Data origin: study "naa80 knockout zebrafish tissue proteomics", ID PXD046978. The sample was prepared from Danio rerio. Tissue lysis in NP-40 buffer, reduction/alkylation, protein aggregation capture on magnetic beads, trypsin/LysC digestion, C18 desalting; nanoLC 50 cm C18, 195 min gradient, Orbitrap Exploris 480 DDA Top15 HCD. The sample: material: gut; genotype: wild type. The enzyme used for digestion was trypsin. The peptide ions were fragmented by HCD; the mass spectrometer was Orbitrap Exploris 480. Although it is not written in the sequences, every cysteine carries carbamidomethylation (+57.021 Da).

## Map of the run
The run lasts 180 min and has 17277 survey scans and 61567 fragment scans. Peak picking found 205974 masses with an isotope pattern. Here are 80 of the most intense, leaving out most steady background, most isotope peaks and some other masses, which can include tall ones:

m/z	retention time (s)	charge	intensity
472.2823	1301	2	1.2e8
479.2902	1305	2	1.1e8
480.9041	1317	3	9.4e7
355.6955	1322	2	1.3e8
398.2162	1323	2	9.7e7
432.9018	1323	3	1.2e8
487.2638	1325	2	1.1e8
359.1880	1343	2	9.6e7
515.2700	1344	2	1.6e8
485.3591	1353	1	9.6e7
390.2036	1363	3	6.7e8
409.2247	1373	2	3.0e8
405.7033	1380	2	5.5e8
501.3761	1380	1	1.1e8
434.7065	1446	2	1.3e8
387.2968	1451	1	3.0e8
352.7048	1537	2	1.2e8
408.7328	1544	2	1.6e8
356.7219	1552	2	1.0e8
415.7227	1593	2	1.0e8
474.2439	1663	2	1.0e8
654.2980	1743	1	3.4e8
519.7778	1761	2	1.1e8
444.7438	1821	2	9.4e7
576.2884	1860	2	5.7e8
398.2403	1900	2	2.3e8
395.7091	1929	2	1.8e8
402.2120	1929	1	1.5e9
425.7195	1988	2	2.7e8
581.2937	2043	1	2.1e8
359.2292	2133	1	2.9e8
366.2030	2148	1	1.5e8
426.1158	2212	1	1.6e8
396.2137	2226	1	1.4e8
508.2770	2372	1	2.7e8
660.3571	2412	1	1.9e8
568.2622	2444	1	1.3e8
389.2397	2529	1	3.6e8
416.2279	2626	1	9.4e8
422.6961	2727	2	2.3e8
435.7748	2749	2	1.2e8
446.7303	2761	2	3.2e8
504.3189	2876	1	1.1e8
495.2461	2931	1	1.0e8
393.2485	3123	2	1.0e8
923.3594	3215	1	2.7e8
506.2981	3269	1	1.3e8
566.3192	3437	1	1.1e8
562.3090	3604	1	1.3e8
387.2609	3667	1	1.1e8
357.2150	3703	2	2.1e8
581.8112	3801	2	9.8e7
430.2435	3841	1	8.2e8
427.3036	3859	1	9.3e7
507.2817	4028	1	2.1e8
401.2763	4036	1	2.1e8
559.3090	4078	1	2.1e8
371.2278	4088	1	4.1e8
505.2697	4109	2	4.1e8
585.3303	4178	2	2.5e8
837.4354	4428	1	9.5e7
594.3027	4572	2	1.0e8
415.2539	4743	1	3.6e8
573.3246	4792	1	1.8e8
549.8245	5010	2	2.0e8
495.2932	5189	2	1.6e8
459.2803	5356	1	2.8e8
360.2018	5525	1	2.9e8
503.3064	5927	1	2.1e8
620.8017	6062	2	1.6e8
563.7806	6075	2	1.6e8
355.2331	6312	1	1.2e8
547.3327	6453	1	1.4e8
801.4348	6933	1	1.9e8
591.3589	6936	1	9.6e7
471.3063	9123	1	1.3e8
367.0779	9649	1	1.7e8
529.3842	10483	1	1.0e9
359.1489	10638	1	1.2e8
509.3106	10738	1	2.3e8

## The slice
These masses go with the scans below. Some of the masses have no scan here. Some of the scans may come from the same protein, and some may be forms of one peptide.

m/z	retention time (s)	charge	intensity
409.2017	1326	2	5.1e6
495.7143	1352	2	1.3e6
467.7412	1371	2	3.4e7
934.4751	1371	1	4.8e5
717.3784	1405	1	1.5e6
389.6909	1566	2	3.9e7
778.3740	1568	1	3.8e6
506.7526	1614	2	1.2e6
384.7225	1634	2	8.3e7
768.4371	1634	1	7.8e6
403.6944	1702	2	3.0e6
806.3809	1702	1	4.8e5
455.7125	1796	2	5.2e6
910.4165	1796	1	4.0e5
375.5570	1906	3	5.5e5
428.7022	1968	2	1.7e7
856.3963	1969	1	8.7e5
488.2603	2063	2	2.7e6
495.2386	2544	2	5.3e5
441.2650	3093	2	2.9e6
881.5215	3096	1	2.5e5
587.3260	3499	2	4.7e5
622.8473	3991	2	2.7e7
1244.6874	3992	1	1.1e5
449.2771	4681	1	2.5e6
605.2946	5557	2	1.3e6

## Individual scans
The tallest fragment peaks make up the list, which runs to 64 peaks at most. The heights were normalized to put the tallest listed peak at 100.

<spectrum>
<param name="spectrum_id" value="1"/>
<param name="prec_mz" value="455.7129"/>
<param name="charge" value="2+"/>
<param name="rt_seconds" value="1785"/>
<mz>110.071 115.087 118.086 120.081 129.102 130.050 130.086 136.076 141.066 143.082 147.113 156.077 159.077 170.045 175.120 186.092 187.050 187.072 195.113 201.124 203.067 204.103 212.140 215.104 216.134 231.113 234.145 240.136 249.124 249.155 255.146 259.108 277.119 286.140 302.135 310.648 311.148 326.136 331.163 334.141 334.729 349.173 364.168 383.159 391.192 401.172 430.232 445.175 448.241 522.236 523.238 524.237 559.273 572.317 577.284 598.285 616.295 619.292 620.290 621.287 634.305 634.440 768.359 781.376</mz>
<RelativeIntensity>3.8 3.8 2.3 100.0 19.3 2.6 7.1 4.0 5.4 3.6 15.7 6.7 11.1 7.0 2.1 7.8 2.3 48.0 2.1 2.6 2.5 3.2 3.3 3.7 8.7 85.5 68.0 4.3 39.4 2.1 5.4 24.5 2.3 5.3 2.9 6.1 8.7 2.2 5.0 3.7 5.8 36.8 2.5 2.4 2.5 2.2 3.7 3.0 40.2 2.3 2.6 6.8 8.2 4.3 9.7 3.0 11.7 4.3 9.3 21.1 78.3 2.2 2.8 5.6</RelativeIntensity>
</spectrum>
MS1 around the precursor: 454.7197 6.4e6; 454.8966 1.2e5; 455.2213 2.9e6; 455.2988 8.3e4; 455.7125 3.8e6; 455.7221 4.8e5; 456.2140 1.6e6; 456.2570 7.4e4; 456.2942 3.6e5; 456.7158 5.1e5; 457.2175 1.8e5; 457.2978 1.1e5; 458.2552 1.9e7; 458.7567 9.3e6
Best candidate: EFGEVDSK (99%)
From: Ependymin-like 1 (epdl1, F1RA32)
Peak assignments:
- 147.113: y1
- 234.145: y2
- 349.173: y3
- 448.241: y4
- 577.284: y5
- 634.305: y6
- 781.376: y7
- 391.192: y7^2+
- 277.119: b2
- 334.141: b3
- 129.102: y1-H2O
- 130.086: y1-NH3
- 216.134: y2-H2O
- 331.163: y3-H2O
- 430.232: y4-H2O
- 559.273: y5-H2O
- 616.295: y6-H2O
- 259.108: b2-H2O
- 445.175: b4-H2O
- 249.124: a2
- 159.077: int(GE-CO)
- 187.072: int(GE)
- 203.067: int(DS)
- 215.104: int(VD)
- 286.140: int(GEV)
- 302.135: int(VDS)
- 120.081: immonium F

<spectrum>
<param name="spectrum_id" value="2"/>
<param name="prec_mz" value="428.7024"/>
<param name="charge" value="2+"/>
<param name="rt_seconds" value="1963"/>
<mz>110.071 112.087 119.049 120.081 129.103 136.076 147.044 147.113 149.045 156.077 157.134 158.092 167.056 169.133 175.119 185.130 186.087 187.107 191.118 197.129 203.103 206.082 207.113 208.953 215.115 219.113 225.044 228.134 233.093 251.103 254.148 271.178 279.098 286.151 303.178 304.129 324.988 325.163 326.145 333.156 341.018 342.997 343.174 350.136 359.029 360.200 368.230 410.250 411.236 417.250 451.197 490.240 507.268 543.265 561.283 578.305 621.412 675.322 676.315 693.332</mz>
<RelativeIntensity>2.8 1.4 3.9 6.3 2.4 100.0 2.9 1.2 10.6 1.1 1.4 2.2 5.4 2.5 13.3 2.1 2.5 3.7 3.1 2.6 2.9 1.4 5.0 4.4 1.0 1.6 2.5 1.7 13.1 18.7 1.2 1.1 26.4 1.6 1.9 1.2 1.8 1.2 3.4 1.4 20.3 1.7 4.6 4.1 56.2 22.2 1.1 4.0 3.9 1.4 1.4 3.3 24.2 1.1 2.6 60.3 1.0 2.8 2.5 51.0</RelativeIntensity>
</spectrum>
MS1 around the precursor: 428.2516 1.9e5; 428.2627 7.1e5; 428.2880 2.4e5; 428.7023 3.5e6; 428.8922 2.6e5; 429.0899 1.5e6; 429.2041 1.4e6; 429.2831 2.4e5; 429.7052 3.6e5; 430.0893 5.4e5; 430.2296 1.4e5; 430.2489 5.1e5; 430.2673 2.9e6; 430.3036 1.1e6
Best candidate: YDAFGQR (99%)
From: Ependymin-like 1 (epdl1, F1RA32)
Peak assignments:
- 175.119: y1
- 303.178: y2
- 360.200: y3
- 507.268: y4
- 578.305: y5
- 693.332: y6
- 279.098: b2
- 350.136: b3
- 158.092: y1-NH3
- 286.151: y2-NH3
- 343.174: y3-NH3
- 490.240: y4-NH3
- 561.283: y5-NH3
- 675.322: y6-H2O
- 251.103: a2
- 186.087: int(GQ)
- 191.118: int(AF-CO)
- 219.113: int(AF)
- 333.156: int(FGQ)
- 112.087: immonium R-NH3
- 120.081: immonium F
- 136.076: immonium Y

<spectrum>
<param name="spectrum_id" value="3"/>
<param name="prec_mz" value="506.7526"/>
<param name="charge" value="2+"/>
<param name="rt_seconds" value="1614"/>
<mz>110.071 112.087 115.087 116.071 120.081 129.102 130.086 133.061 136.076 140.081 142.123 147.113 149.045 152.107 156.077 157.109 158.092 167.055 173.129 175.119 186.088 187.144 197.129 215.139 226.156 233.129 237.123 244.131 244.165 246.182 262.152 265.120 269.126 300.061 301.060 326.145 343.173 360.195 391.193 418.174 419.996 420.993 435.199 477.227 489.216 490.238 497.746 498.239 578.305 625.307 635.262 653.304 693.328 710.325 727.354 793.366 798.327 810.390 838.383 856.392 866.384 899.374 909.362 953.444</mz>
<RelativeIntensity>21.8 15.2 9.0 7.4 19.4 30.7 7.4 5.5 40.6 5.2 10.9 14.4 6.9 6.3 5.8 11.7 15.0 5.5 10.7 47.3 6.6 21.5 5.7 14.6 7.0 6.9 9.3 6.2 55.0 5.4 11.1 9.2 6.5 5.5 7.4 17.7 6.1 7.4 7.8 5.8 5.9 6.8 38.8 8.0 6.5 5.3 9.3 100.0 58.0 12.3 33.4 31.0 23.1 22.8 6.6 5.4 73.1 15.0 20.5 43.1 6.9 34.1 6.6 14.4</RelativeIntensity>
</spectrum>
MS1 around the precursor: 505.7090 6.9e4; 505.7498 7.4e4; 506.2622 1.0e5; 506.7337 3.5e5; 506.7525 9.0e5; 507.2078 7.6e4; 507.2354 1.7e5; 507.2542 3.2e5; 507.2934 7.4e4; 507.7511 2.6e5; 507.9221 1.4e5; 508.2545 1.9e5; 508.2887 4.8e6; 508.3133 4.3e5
Against scan 2, this peptide measures about 156.10 Da heavier. Shared peaks include scan 2's y1, y3, y5 and y6. Shifted by that mass: that scan's b2 to 435.199 (b3 here).
Best candidate: RYDAFGQR (99%)
From: Ependymin-like 1 (epdl1, F1RA32)
Peak assignments:
- 175.119: y1
- 360.195: y3
- 578.305: y5
- 693.328: y6
- 856.392: y7
- 435.199: b3
- 653.304: b5
- 710.325: b6
- 838.383: b7
- 157.109: y1-H2O
- 158.092: y1-NH3
- 343.173: y3-NH3
- 490.238: y4-NH3
- 418.174: b3-NH3
- 625.307: a5
- 810.390: a7
- 497.746: parent-H2O^2+
- 498.239: parent-NH3^2+
- 186.088: int(GQ)
- 112.087: immonium R-NH3
- 120.081: immonium F
- 136.076: immonium Y

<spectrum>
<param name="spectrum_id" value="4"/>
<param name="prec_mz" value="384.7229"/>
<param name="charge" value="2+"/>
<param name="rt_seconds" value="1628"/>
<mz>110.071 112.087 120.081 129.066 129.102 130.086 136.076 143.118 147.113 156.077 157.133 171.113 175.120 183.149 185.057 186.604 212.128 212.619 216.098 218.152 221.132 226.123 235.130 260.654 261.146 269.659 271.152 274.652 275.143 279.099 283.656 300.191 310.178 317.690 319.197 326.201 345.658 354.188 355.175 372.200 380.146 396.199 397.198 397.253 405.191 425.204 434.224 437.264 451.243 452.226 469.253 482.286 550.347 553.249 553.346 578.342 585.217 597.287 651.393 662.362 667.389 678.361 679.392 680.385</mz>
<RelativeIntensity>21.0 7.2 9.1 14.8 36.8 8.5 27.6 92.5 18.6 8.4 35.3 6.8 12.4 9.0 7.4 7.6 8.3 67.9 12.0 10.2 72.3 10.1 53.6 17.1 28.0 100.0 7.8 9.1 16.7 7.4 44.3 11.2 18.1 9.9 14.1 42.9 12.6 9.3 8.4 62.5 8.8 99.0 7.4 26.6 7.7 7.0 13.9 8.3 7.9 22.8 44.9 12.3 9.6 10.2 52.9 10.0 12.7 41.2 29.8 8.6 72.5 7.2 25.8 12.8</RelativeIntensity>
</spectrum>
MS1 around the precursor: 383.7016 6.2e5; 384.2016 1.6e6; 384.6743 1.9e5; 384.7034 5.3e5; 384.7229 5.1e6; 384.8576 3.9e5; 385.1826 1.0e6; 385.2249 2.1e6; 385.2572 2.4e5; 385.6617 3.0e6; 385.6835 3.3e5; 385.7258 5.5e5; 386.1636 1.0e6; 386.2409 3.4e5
Best candidate: TNRPPLA (98%)
From: Ribosomal protein L18 (rpl18, Q6DGL0)
Peak assignments:
- 300.191: y3
- 553.346: y5
- 667.389: y6
- 216.098: b2
- 372.200: b3
- 469.253: b4
- 235.130: b4^2+
- 283.656: b5^2+
- 679.392: b6
- 354.188: b3-H2O
- 355.175: b3-NH3
- 451.243: b4-H2O
- 452.226: b4-NH3
- 226.123: b4-H2O^2+
- 274.652: b5-H2O^2+
- 275.143: b5-NH3^2+
- 662.362: b6-NH3
- 651.393: a6
- 112.087: immonium R-NH3

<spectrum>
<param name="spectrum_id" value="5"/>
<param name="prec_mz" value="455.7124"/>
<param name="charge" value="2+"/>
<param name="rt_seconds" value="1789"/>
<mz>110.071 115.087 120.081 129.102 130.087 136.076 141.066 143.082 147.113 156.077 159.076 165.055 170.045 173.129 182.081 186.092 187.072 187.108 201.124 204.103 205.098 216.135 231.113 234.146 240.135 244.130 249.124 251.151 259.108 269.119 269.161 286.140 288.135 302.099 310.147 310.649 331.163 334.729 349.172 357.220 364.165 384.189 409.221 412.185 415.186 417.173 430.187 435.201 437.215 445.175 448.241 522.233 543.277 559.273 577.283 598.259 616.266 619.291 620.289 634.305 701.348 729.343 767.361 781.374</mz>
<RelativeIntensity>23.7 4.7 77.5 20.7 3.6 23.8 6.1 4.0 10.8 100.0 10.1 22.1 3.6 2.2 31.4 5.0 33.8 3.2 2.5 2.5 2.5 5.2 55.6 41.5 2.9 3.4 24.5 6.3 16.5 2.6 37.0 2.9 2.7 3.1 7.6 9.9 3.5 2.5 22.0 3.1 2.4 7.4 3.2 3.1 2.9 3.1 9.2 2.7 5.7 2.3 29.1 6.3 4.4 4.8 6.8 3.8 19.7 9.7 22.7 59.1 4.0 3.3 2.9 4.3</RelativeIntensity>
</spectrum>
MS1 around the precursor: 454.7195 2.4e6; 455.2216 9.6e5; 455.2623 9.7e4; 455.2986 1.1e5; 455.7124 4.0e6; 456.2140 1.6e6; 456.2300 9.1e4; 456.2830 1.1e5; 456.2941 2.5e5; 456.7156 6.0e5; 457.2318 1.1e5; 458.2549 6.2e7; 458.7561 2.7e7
Same precursor as scan 1 and at about the same time. The peaks in common include scan 1's y1, y2, y3, y4, y5, y6 and y7.
Best candidate: EFGEVDSK (99%)
From: Ependymin-like 1 (epdl1, F1RA32)
Peak assignments:
- 147.113: y1
- 234.146: y2
- 349.172: y3
- 448.241: y4
- 577.283: y5
- 634.305: y6
- 781.374: y7
- 129.102: y1-H2O
- 130.087: y1-NH3
- 216.135: y2-H2O
- 331.163: y3-H2O
- 559.273: y5-H2O
- 259.108: b2-H2O
- 445.175: b4-H2O
- 249.124: a2
- 286.140: int(GEV)
- 120.081: immonium F

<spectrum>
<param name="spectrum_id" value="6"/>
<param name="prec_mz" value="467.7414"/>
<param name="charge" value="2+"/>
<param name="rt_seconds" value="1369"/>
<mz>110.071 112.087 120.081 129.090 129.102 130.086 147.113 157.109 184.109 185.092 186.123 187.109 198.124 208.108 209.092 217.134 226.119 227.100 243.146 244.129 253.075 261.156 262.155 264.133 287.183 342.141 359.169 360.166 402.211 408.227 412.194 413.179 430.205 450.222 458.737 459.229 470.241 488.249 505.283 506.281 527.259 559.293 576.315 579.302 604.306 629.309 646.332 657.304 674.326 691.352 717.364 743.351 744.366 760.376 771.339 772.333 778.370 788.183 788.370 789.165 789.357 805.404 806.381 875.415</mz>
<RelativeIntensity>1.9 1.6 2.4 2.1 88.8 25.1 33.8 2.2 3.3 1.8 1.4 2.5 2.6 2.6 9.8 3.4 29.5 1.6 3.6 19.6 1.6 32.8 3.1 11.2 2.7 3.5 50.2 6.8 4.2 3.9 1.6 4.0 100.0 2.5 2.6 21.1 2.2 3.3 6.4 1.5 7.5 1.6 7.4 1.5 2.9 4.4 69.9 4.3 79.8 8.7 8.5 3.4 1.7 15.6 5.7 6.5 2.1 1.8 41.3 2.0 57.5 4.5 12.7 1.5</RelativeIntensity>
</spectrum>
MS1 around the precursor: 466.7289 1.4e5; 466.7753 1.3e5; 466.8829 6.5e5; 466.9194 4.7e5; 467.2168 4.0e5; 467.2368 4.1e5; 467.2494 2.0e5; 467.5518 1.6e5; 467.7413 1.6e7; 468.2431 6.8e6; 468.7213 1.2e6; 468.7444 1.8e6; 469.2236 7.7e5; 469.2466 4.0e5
Best candidate: RSDAPFNK (99%)
From: Ribosomal protein L18 (rpl18, Q6DGL0)
Peak assignments:
- 147.113: y1
- 261.156: y2
- 408.227: y3
- 505.283: y4
- 576.315: y5
- 778.370: y7
- 359.169: b3
- 430.205: b4
- 527.259: b5
- 264.133: b5^2+
- 674.326: b6
- 788.370: b7
- 129.102: y1-H2O
- 130.086: y1-NH3
- 243.146: y2-H2O
- 244.129: y2-NH3
- 488.249: y4-NH3
- 559.293: y5-NH3
- 342.141: b3-NH3
- 412.194: b4-H2O
- 413.179: b4-NH3
- 657.304: b6-NH3
- 771.339: b7-NH3
- 402.211: a4
- 646.332: a6
- 760.376: a7
- 458.737: parent-H2O^2+
- 459.229: parent-NH3^2+
- 112.087: immonium R-NH3
- 120.081: immonium F

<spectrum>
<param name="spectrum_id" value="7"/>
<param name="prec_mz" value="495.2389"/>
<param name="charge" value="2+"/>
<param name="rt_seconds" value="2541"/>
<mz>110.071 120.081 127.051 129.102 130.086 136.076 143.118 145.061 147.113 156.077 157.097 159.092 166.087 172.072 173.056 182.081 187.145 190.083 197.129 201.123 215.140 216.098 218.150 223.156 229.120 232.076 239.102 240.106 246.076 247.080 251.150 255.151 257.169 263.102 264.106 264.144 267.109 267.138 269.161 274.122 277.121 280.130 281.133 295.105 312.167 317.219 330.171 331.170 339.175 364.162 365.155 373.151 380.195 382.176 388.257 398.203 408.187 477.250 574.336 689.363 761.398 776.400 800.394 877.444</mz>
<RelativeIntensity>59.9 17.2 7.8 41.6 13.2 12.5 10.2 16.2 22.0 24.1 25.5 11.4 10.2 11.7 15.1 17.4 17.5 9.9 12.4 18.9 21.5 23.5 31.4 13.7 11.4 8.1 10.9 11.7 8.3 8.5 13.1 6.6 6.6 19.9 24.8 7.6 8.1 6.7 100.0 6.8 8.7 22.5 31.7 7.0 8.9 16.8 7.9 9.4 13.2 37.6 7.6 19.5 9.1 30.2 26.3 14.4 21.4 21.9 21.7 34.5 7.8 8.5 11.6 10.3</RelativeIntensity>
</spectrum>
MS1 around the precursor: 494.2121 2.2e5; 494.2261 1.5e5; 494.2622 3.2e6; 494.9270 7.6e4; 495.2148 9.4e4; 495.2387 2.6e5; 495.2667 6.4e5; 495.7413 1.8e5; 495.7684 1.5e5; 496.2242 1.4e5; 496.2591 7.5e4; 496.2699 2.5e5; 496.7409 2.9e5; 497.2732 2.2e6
Best candidate: DGQDWAVAK (99%)
From: Ependymin-like 1 (epdl1, F1RA32)
Peak assignments:
- 147.113: y1
- 218.150: y2
- 317.219: y3
- 388.257: y4
- 574.336: y5
- 689.363: y6
- 173.056: b2
- 129.102: y1-H2O
- 130.086: y1-NH3
- 201.123: y2-NH3
- 800.394: y7-NH3
- 145.061: a2
- 373.151: int(DWA)
- 159.092: immonium W

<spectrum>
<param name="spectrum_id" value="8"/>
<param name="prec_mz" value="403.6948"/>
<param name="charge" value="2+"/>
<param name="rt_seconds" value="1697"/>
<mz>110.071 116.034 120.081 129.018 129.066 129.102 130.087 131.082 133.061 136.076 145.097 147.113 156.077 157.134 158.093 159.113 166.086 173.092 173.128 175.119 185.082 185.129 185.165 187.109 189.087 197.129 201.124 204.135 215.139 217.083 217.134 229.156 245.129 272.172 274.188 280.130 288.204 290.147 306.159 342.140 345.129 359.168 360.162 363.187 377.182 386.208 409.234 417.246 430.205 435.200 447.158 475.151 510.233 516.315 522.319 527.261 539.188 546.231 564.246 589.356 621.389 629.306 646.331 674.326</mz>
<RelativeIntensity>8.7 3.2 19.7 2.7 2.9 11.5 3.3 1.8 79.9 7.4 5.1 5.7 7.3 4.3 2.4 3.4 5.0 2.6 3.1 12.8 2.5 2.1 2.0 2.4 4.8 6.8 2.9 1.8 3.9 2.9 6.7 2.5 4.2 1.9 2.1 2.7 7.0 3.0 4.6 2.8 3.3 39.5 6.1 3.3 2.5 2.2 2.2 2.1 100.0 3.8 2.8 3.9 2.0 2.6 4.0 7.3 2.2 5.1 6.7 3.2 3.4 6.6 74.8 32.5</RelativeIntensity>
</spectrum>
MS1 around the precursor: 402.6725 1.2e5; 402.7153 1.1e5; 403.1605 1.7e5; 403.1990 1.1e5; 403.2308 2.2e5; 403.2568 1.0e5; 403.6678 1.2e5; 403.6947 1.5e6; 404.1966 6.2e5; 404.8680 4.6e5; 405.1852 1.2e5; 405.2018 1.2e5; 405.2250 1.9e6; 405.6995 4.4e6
Relative to scan 6, the neutral mass is about 128.09 Da lighter. The peaks in common include scan 6's b3, b4, b5 and b6. Moved by the same mass: that scan's y2 to 133.061 (y1 here), y3 to 280.130 (y2 here), y4 to 377.182 (y3 here).
Best candidate: RSDAPFN (85%) or none of these (15%)
From: Ribosomal protein L18 (rpl18, Q6DGL0)
Peak assignments:
- 133.061: y1
- 280.130: y2
- 377.182: y3
- 359.168: b3
- 430.205: b4
- 527.261: b5
- 674.326: b6
- 116.034: y1-NH3
- 342.140: b3-NH3
- 510.233: b5-NH3
- 646.331: a6
- 217.134: int(PF-CO)
- 245.129: int(PF)
- 120.081: immonium F

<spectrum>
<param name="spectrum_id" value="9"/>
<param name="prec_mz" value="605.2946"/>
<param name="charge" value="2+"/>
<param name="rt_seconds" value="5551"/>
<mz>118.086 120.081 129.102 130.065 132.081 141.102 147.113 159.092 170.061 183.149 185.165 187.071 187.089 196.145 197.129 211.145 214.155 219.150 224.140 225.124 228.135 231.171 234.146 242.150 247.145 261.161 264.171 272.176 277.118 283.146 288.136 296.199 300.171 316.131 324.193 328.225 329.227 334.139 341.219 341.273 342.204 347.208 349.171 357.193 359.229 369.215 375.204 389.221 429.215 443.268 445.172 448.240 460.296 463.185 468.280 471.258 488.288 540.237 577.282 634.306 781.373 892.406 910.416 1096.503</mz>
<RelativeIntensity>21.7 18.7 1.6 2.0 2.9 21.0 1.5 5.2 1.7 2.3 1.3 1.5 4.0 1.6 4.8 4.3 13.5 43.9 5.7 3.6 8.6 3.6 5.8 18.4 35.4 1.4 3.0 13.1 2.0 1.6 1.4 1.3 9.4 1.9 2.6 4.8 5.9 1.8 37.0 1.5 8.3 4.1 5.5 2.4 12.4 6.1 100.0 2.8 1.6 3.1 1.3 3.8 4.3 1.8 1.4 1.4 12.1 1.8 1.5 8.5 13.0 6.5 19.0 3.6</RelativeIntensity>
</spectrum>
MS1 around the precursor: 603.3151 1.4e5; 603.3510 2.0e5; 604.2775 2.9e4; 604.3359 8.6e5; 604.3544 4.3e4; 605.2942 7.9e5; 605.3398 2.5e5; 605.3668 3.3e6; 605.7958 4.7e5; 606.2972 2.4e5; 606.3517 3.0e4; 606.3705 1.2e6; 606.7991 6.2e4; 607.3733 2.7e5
Against scan 1, this peptide measures about 299.16 Da heavier. Recurring here: scan 1's y1, y2, y3, y4, y5, y6 and y7.
Best candidate: LWEFGEVDSK (99%)
From: Ependymin-like 1 (epdl1, F1RA32)
Peak assignments:
- 147.113: y1
- 234.146: y2
- 349.171: y3
- 448.240: y4
- 577.282: y5
- 634.306: y6
- 781.373: y7
- 910.416: y8
- 1096.503: y9
- 300.171: b2
- 429.215: b3
- 129.102: y1-H2O
- 892.406: y8-H2O
- 540.237: y9-NH3^2+
- 272.176: a2
- 316.131: int(EFG-H2O)
- 334.139: int(EFG)
- 463.185: int(EFGE)
- 120.081: immonium F
- 159.092: immonium W

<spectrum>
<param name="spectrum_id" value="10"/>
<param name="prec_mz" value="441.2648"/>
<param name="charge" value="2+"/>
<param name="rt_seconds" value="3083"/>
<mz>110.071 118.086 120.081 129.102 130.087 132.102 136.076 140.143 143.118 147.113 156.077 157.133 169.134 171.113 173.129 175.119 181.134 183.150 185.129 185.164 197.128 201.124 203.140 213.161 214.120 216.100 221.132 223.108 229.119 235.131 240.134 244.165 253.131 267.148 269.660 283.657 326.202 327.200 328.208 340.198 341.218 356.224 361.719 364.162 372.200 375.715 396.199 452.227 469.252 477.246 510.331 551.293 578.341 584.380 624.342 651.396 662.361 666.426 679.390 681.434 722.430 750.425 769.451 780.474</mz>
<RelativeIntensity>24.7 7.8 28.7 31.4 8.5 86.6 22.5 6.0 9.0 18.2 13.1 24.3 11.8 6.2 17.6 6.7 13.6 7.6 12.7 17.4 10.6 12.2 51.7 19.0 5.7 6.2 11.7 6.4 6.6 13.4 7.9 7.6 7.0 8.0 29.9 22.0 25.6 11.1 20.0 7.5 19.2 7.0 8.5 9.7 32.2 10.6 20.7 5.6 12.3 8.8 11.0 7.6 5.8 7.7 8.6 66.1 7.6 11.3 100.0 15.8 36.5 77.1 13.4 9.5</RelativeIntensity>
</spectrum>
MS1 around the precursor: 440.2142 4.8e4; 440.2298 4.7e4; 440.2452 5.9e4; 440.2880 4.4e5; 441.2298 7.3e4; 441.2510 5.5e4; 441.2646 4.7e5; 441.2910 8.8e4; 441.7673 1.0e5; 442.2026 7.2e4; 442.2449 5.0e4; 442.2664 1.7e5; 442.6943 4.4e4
Relative to scan 4, the neutral mass is about 113.08 Da heavier. Shared peaks include that scan's b2, b3, b4, b4^2+, b5^2+ and b6. Shifted by that mass: that scan's y5 to 666.426 (y6 here), y6 to 780.474 (y7 here).
Best candidate: TNRPPLAL (99%)
From: Ribosomal protein L18 (rpl18, Q6DGL0)
Peak assignments:
- 132.102: y1
- 203.140: y2
- 510.331: y5
- 666.426: y6
- 780.474: y7
- 216.100: b2
- 372.200: b3
- 469.252: b4
- 235.131: b4^2+
- 283.657: b5^2+
- 679.390: b6
- 340.198: b6^2+
- 750.425: b7
- 375.715: b7^2+
- 185.129: y2-H2O
- 452.227: b4-NH3
- 662.361: b6-NH3
- 651.396: a6
- 722.430: a7

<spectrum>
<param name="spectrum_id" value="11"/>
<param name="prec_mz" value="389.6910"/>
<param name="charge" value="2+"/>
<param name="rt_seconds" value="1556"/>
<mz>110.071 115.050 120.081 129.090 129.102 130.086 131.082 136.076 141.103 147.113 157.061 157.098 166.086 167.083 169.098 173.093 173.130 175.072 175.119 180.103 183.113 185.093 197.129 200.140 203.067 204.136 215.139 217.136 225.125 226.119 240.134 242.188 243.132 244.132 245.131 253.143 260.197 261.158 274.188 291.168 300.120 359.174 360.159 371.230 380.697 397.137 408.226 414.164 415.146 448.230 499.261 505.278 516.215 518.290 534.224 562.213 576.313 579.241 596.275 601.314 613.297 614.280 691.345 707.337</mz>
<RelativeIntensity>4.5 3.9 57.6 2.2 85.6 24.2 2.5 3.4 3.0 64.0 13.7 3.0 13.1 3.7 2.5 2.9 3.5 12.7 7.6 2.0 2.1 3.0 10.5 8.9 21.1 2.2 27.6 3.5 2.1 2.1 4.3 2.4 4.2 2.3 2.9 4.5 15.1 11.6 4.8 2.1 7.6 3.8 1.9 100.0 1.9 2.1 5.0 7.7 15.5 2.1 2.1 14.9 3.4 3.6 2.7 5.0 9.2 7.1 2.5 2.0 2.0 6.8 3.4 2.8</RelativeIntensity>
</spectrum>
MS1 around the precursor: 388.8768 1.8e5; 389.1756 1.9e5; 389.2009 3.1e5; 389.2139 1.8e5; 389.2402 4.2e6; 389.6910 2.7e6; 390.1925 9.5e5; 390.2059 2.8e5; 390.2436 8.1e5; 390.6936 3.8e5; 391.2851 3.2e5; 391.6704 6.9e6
Against scan 6, this peptide measures about 156.10 Da lighter. Shared peaks include that scan's y1, y2, y3, y4 and y5. Moved by the same mass: scan 6's b3 to 203.067 (b2 here).
Best candidate: SDAPFNK (98%)
From: Ribosomal protein L18 (rpl18, Q6DGL0)
Peak assignments:
- 147.113: y1
- 261.158: y2
- 408.226: y3
- 505.278: y4
- 253.143: y4^2+
- 576.313: y5
- 691.345: y6
- 203.067: b2
- 129.102: y1-H2O
- 130.086: y1-NH3
- 244.132: y2-NH3
- 175.072: a2
- 359.174: int(PFN)
- 120.081: immonium F

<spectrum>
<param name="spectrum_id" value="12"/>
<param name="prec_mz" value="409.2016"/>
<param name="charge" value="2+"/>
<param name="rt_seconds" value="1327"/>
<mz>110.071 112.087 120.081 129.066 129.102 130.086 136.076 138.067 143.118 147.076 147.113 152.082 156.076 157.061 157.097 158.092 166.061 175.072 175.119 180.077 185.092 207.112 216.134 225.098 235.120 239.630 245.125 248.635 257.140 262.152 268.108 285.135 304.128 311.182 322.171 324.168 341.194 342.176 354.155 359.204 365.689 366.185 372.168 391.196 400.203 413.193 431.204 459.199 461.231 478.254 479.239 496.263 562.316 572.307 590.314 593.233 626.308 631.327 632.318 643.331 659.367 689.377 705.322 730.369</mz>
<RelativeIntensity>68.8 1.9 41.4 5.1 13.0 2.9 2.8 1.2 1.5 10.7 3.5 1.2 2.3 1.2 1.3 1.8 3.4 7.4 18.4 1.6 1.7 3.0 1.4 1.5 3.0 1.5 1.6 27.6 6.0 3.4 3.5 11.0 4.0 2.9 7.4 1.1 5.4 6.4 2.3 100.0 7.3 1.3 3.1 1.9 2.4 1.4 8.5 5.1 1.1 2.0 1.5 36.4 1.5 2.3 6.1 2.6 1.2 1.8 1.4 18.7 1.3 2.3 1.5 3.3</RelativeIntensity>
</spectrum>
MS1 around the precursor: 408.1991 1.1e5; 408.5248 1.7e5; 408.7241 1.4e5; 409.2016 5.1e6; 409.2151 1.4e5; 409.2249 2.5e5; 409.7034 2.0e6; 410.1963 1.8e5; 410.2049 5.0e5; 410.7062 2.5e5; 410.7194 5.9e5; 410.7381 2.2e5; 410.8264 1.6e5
Best candidate: SSFHPSR (99%)
From: Ependymin-like 1 (epdl1, F1RA32)
Peak assignments:
- 175.119: y1
- 262.152: y2
- 359.204: y3
- 496.263: y4
- 248.635: y4^2+
- 643.331: y5
- 322.171: y5^2+
- 730.369: y6
- 365.689: y6^2+
- 175.072: b2
- 459.199: b4
- 158.092: y1-NH3
- 245.125: y2-NH3
- 341.194: y3-H2O
- 342.176: y3-NH3
- 478.254: y4-H2O
- 479.239: y4-NH3
- 239.630: y4-H2O^2+
- 626.308: y5-NH3
- 157.061: b2-H2O
- 304.128: b3-H2O
- 147.076: a2
- 431.204: a4
- 157.097: int(PS-CO)
- 185.092: int(PS)
- 235.120: int(HP)
- 257.140: int(FH-CO)
- 285.135: int(FH)
- 354.155: int(SFH-H2O)
- 372.168: int(SFH)
- 110.071: immonium H
- 112.087: immonium R-NH3
- 120.081: immonium F

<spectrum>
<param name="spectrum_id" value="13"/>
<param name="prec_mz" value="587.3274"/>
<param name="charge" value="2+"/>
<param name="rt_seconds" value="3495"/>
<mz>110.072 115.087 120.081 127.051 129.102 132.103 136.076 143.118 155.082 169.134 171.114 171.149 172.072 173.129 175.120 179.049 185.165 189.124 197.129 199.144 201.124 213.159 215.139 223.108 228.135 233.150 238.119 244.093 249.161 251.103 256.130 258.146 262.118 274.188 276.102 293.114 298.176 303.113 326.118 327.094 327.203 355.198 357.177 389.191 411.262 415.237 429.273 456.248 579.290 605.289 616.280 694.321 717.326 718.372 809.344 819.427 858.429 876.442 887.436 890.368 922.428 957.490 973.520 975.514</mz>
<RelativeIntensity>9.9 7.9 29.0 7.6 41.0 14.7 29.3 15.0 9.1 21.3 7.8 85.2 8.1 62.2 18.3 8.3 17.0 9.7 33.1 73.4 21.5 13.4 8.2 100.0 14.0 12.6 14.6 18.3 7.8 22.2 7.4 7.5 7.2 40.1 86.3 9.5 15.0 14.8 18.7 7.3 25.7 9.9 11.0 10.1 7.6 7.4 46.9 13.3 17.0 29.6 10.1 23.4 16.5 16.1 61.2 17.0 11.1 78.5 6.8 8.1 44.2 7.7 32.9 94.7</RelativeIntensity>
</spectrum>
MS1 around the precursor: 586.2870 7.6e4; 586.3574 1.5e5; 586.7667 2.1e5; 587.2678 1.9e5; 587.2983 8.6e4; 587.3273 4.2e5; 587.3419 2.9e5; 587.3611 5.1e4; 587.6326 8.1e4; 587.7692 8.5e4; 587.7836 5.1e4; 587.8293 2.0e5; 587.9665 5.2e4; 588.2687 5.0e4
Best candidate: VVVGTITDDVR (99%)
From: Ribosomal protein L18 (rpl18, Q6DGL0)
Peak assignments:
- 175.120: y1
- 274.188: y2
- 605.289: y5
- 718.372: y6
- 819.427: y7
- 876.442: y8
- 975.514: y9
- 199.144: b2
- 858.429: y8-H2O
- 171.149: a2
- 258.146: int(VGT)

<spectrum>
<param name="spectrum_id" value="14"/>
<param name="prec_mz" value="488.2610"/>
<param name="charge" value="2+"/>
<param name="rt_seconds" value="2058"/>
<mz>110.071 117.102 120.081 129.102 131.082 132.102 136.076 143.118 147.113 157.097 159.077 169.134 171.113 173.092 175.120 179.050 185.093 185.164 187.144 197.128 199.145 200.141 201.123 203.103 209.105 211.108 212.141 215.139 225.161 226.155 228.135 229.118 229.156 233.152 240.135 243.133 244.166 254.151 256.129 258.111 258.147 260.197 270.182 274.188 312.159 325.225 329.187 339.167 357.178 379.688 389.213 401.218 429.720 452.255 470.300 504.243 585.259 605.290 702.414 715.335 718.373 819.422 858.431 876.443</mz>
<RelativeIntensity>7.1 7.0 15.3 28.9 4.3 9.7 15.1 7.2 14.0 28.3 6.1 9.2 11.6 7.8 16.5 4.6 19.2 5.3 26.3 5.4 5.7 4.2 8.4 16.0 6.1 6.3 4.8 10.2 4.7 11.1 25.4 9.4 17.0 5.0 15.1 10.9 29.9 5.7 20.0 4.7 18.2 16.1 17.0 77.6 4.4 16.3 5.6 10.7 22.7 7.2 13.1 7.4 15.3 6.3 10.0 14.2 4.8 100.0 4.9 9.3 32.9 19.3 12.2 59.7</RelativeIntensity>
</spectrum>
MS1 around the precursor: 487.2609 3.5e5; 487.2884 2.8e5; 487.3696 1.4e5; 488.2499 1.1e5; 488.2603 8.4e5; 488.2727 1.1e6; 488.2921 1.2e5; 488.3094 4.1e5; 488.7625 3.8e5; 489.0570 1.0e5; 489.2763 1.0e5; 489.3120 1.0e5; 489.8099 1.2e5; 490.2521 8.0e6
Relative to scan 13, this peptide measures about 198.13 Da lighter. Recurring here: that scan's y1, y2, y5, y6, y7 and y8.
Best candidate: VGTITDDVR (99%)
From: Ribosomal protein L18 (rpl18, Q6DGL0)
Peak assignments:
- 175.120: y1
- 274.188: y2
- 389.213: y3
- 504.243: y4
- 605.290: y5
- 718.373: y6
- 819.422: y7
- 876.443: y8
- 157.097: b2
- 258.147: b3
- 858.431: y8-H2O
- 429.720: y8-H2O^2+
- 240.135: b3-H2O
- 129.102: a2
- 131.082: int(GT-CO)
- 159.077: int(GT)
- 187.144: int(TI-CO)
- 197.128: int(TI-H2O)
- 215.139: int(TI)

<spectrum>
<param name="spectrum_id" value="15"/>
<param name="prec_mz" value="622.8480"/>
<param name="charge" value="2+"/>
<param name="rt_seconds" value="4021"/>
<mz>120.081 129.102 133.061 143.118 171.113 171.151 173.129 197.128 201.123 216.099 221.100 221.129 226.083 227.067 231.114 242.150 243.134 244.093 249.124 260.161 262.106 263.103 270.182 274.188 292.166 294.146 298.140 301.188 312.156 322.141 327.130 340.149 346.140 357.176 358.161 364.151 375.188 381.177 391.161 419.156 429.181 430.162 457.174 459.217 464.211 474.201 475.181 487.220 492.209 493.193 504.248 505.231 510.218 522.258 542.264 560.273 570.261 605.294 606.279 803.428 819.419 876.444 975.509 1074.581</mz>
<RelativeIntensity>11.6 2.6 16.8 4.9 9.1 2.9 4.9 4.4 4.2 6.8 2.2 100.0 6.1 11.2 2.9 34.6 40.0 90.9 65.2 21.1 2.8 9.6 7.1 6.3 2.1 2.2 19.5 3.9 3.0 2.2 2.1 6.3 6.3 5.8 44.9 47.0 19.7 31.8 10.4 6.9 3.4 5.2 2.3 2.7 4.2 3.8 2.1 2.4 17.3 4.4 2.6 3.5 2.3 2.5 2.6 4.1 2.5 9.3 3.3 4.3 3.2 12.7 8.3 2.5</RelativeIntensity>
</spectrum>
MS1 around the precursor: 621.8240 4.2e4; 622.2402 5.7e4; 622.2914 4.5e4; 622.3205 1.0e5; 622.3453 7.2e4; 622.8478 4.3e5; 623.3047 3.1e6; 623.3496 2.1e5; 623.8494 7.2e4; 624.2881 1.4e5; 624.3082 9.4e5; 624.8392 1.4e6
Compared with scan 13, the neutral mass is about 71.04 Da heavier. Shared peaks include that scan's y2, y5, y7, y8 and y9. Moved by the same mass: scan 13's b2 to 270.182 (b3 here).
Best candidate: AVVVGTITDDVR (85%) or none of these (15%)
From: Ribosomal protein L18 (rpl18, Q6DGL0)
Peak assignments:
- 274.188: y2
- 605.294: y5
- 819.419: y7
- 876.444: y8
- 975.509: y9
- 1074.581: y10
- 171.113: b2
- 270.182: b3
- 487.220: y4-NH3
- 143.118: a2

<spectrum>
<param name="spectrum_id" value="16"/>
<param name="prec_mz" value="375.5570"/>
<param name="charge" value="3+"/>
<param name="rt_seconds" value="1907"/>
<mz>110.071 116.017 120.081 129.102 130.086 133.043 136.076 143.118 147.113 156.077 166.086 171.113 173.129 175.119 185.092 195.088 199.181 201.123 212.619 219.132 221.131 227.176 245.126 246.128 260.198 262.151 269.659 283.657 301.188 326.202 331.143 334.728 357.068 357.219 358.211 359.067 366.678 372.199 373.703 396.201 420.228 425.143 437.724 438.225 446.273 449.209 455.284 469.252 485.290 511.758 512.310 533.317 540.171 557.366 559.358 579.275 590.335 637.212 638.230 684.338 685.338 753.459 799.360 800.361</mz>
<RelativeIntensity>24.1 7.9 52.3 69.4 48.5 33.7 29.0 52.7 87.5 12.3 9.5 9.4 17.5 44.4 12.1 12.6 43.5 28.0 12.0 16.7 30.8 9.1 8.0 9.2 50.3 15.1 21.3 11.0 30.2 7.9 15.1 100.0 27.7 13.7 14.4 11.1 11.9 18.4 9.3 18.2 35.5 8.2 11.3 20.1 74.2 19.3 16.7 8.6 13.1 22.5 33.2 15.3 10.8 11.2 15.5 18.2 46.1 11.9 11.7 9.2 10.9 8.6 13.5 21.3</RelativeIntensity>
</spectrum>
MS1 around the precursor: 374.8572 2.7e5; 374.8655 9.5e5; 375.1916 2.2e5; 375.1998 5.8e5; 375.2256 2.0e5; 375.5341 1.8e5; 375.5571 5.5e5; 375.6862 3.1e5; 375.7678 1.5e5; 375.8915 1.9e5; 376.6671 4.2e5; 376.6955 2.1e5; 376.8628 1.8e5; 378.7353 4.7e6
Relative to scan 10, this peptide measures about 243.13 Da heavier. Recurring here: that scan's b3, b4 and b5^2+. Moved by the same mass: that scan's y2 to 446.273 (y4 here), y5 to 753.459 (y7 here).
Best candidate: TNRPPLALSR (99%)
From: Ribosomal protein L18 (rpl18, Q6DGL0)
Peak assignments:
- 175.119: y1
- 262.151: y2
- 446.273: y4
- 559.358: y5
- 753.459: y7
- 455.284: y8^2+
- 512.310: y9^2+
- 372.199: b3
- 469.252: b4
- 283.657: b5^2+
- 245.126: y2-NH3
- 357.219: y3-H2O
- 358.211: y3-NH3

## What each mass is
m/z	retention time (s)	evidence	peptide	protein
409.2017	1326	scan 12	SSFHPSR	epdl1
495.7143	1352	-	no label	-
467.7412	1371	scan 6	RSDAPFNK	rpl18
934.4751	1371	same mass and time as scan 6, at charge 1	RSDAPFNK	rpl18
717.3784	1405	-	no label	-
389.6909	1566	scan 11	SDAPFNK	rpl18
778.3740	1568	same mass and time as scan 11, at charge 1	SDAPFNK	rpl18
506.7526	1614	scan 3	RYDAFGQR	epdl1
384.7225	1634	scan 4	TNRPPLA	rpl18
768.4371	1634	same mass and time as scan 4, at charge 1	TNRPPLA	rpl18
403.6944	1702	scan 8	RSDAPFN	rpl18
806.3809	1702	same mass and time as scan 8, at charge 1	RSDAPFN	rpl18
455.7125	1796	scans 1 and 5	EFGEVDSK	epdl1
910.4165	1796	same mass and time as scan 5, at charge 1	EFGEVDSK	epdl1
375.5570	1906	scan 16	TNRPPLALSR	rpl18
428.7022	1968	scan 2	YDAFGQR	epdl1
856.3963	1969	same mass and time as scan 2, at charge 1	YDAFGQR	epdl1
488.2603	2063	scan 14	VGTITDDVR	rpl18
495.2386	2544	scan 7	DGQDWAVAK	epdl1
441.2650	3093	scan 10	TNRPPLAL	rpl18
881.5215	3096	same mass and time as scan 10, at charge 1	TNRPPLAL	rpl18
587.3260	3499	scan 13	VVVGTITDDVR	rpl18
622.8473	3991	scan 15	AVVVGTITDDVR	rpl18
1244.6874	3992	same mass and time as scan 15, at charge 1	AVVVGTITDDVR	rpl18
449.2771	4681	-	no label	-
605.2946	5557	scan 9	LWEFGEVDSK	epdl1

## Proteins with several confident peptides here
- Scans 1, 2, 3, 5, 7, 9 and 12: 6 peptides of Ependymin-like 1 (epdl1, F1RA32). These scans cover residues 43-51, 53-60, 63-72 and 104-110 of its 213 residues.
- Scans 4, 6, 8, 10, 11, 13, 14, 15 and 16: 9 peptides of Ribosomal protein L18 (rpl18, Q6DGL0). These scans cover residues 38-45, 56-65 and 80-91 of its 182 residues.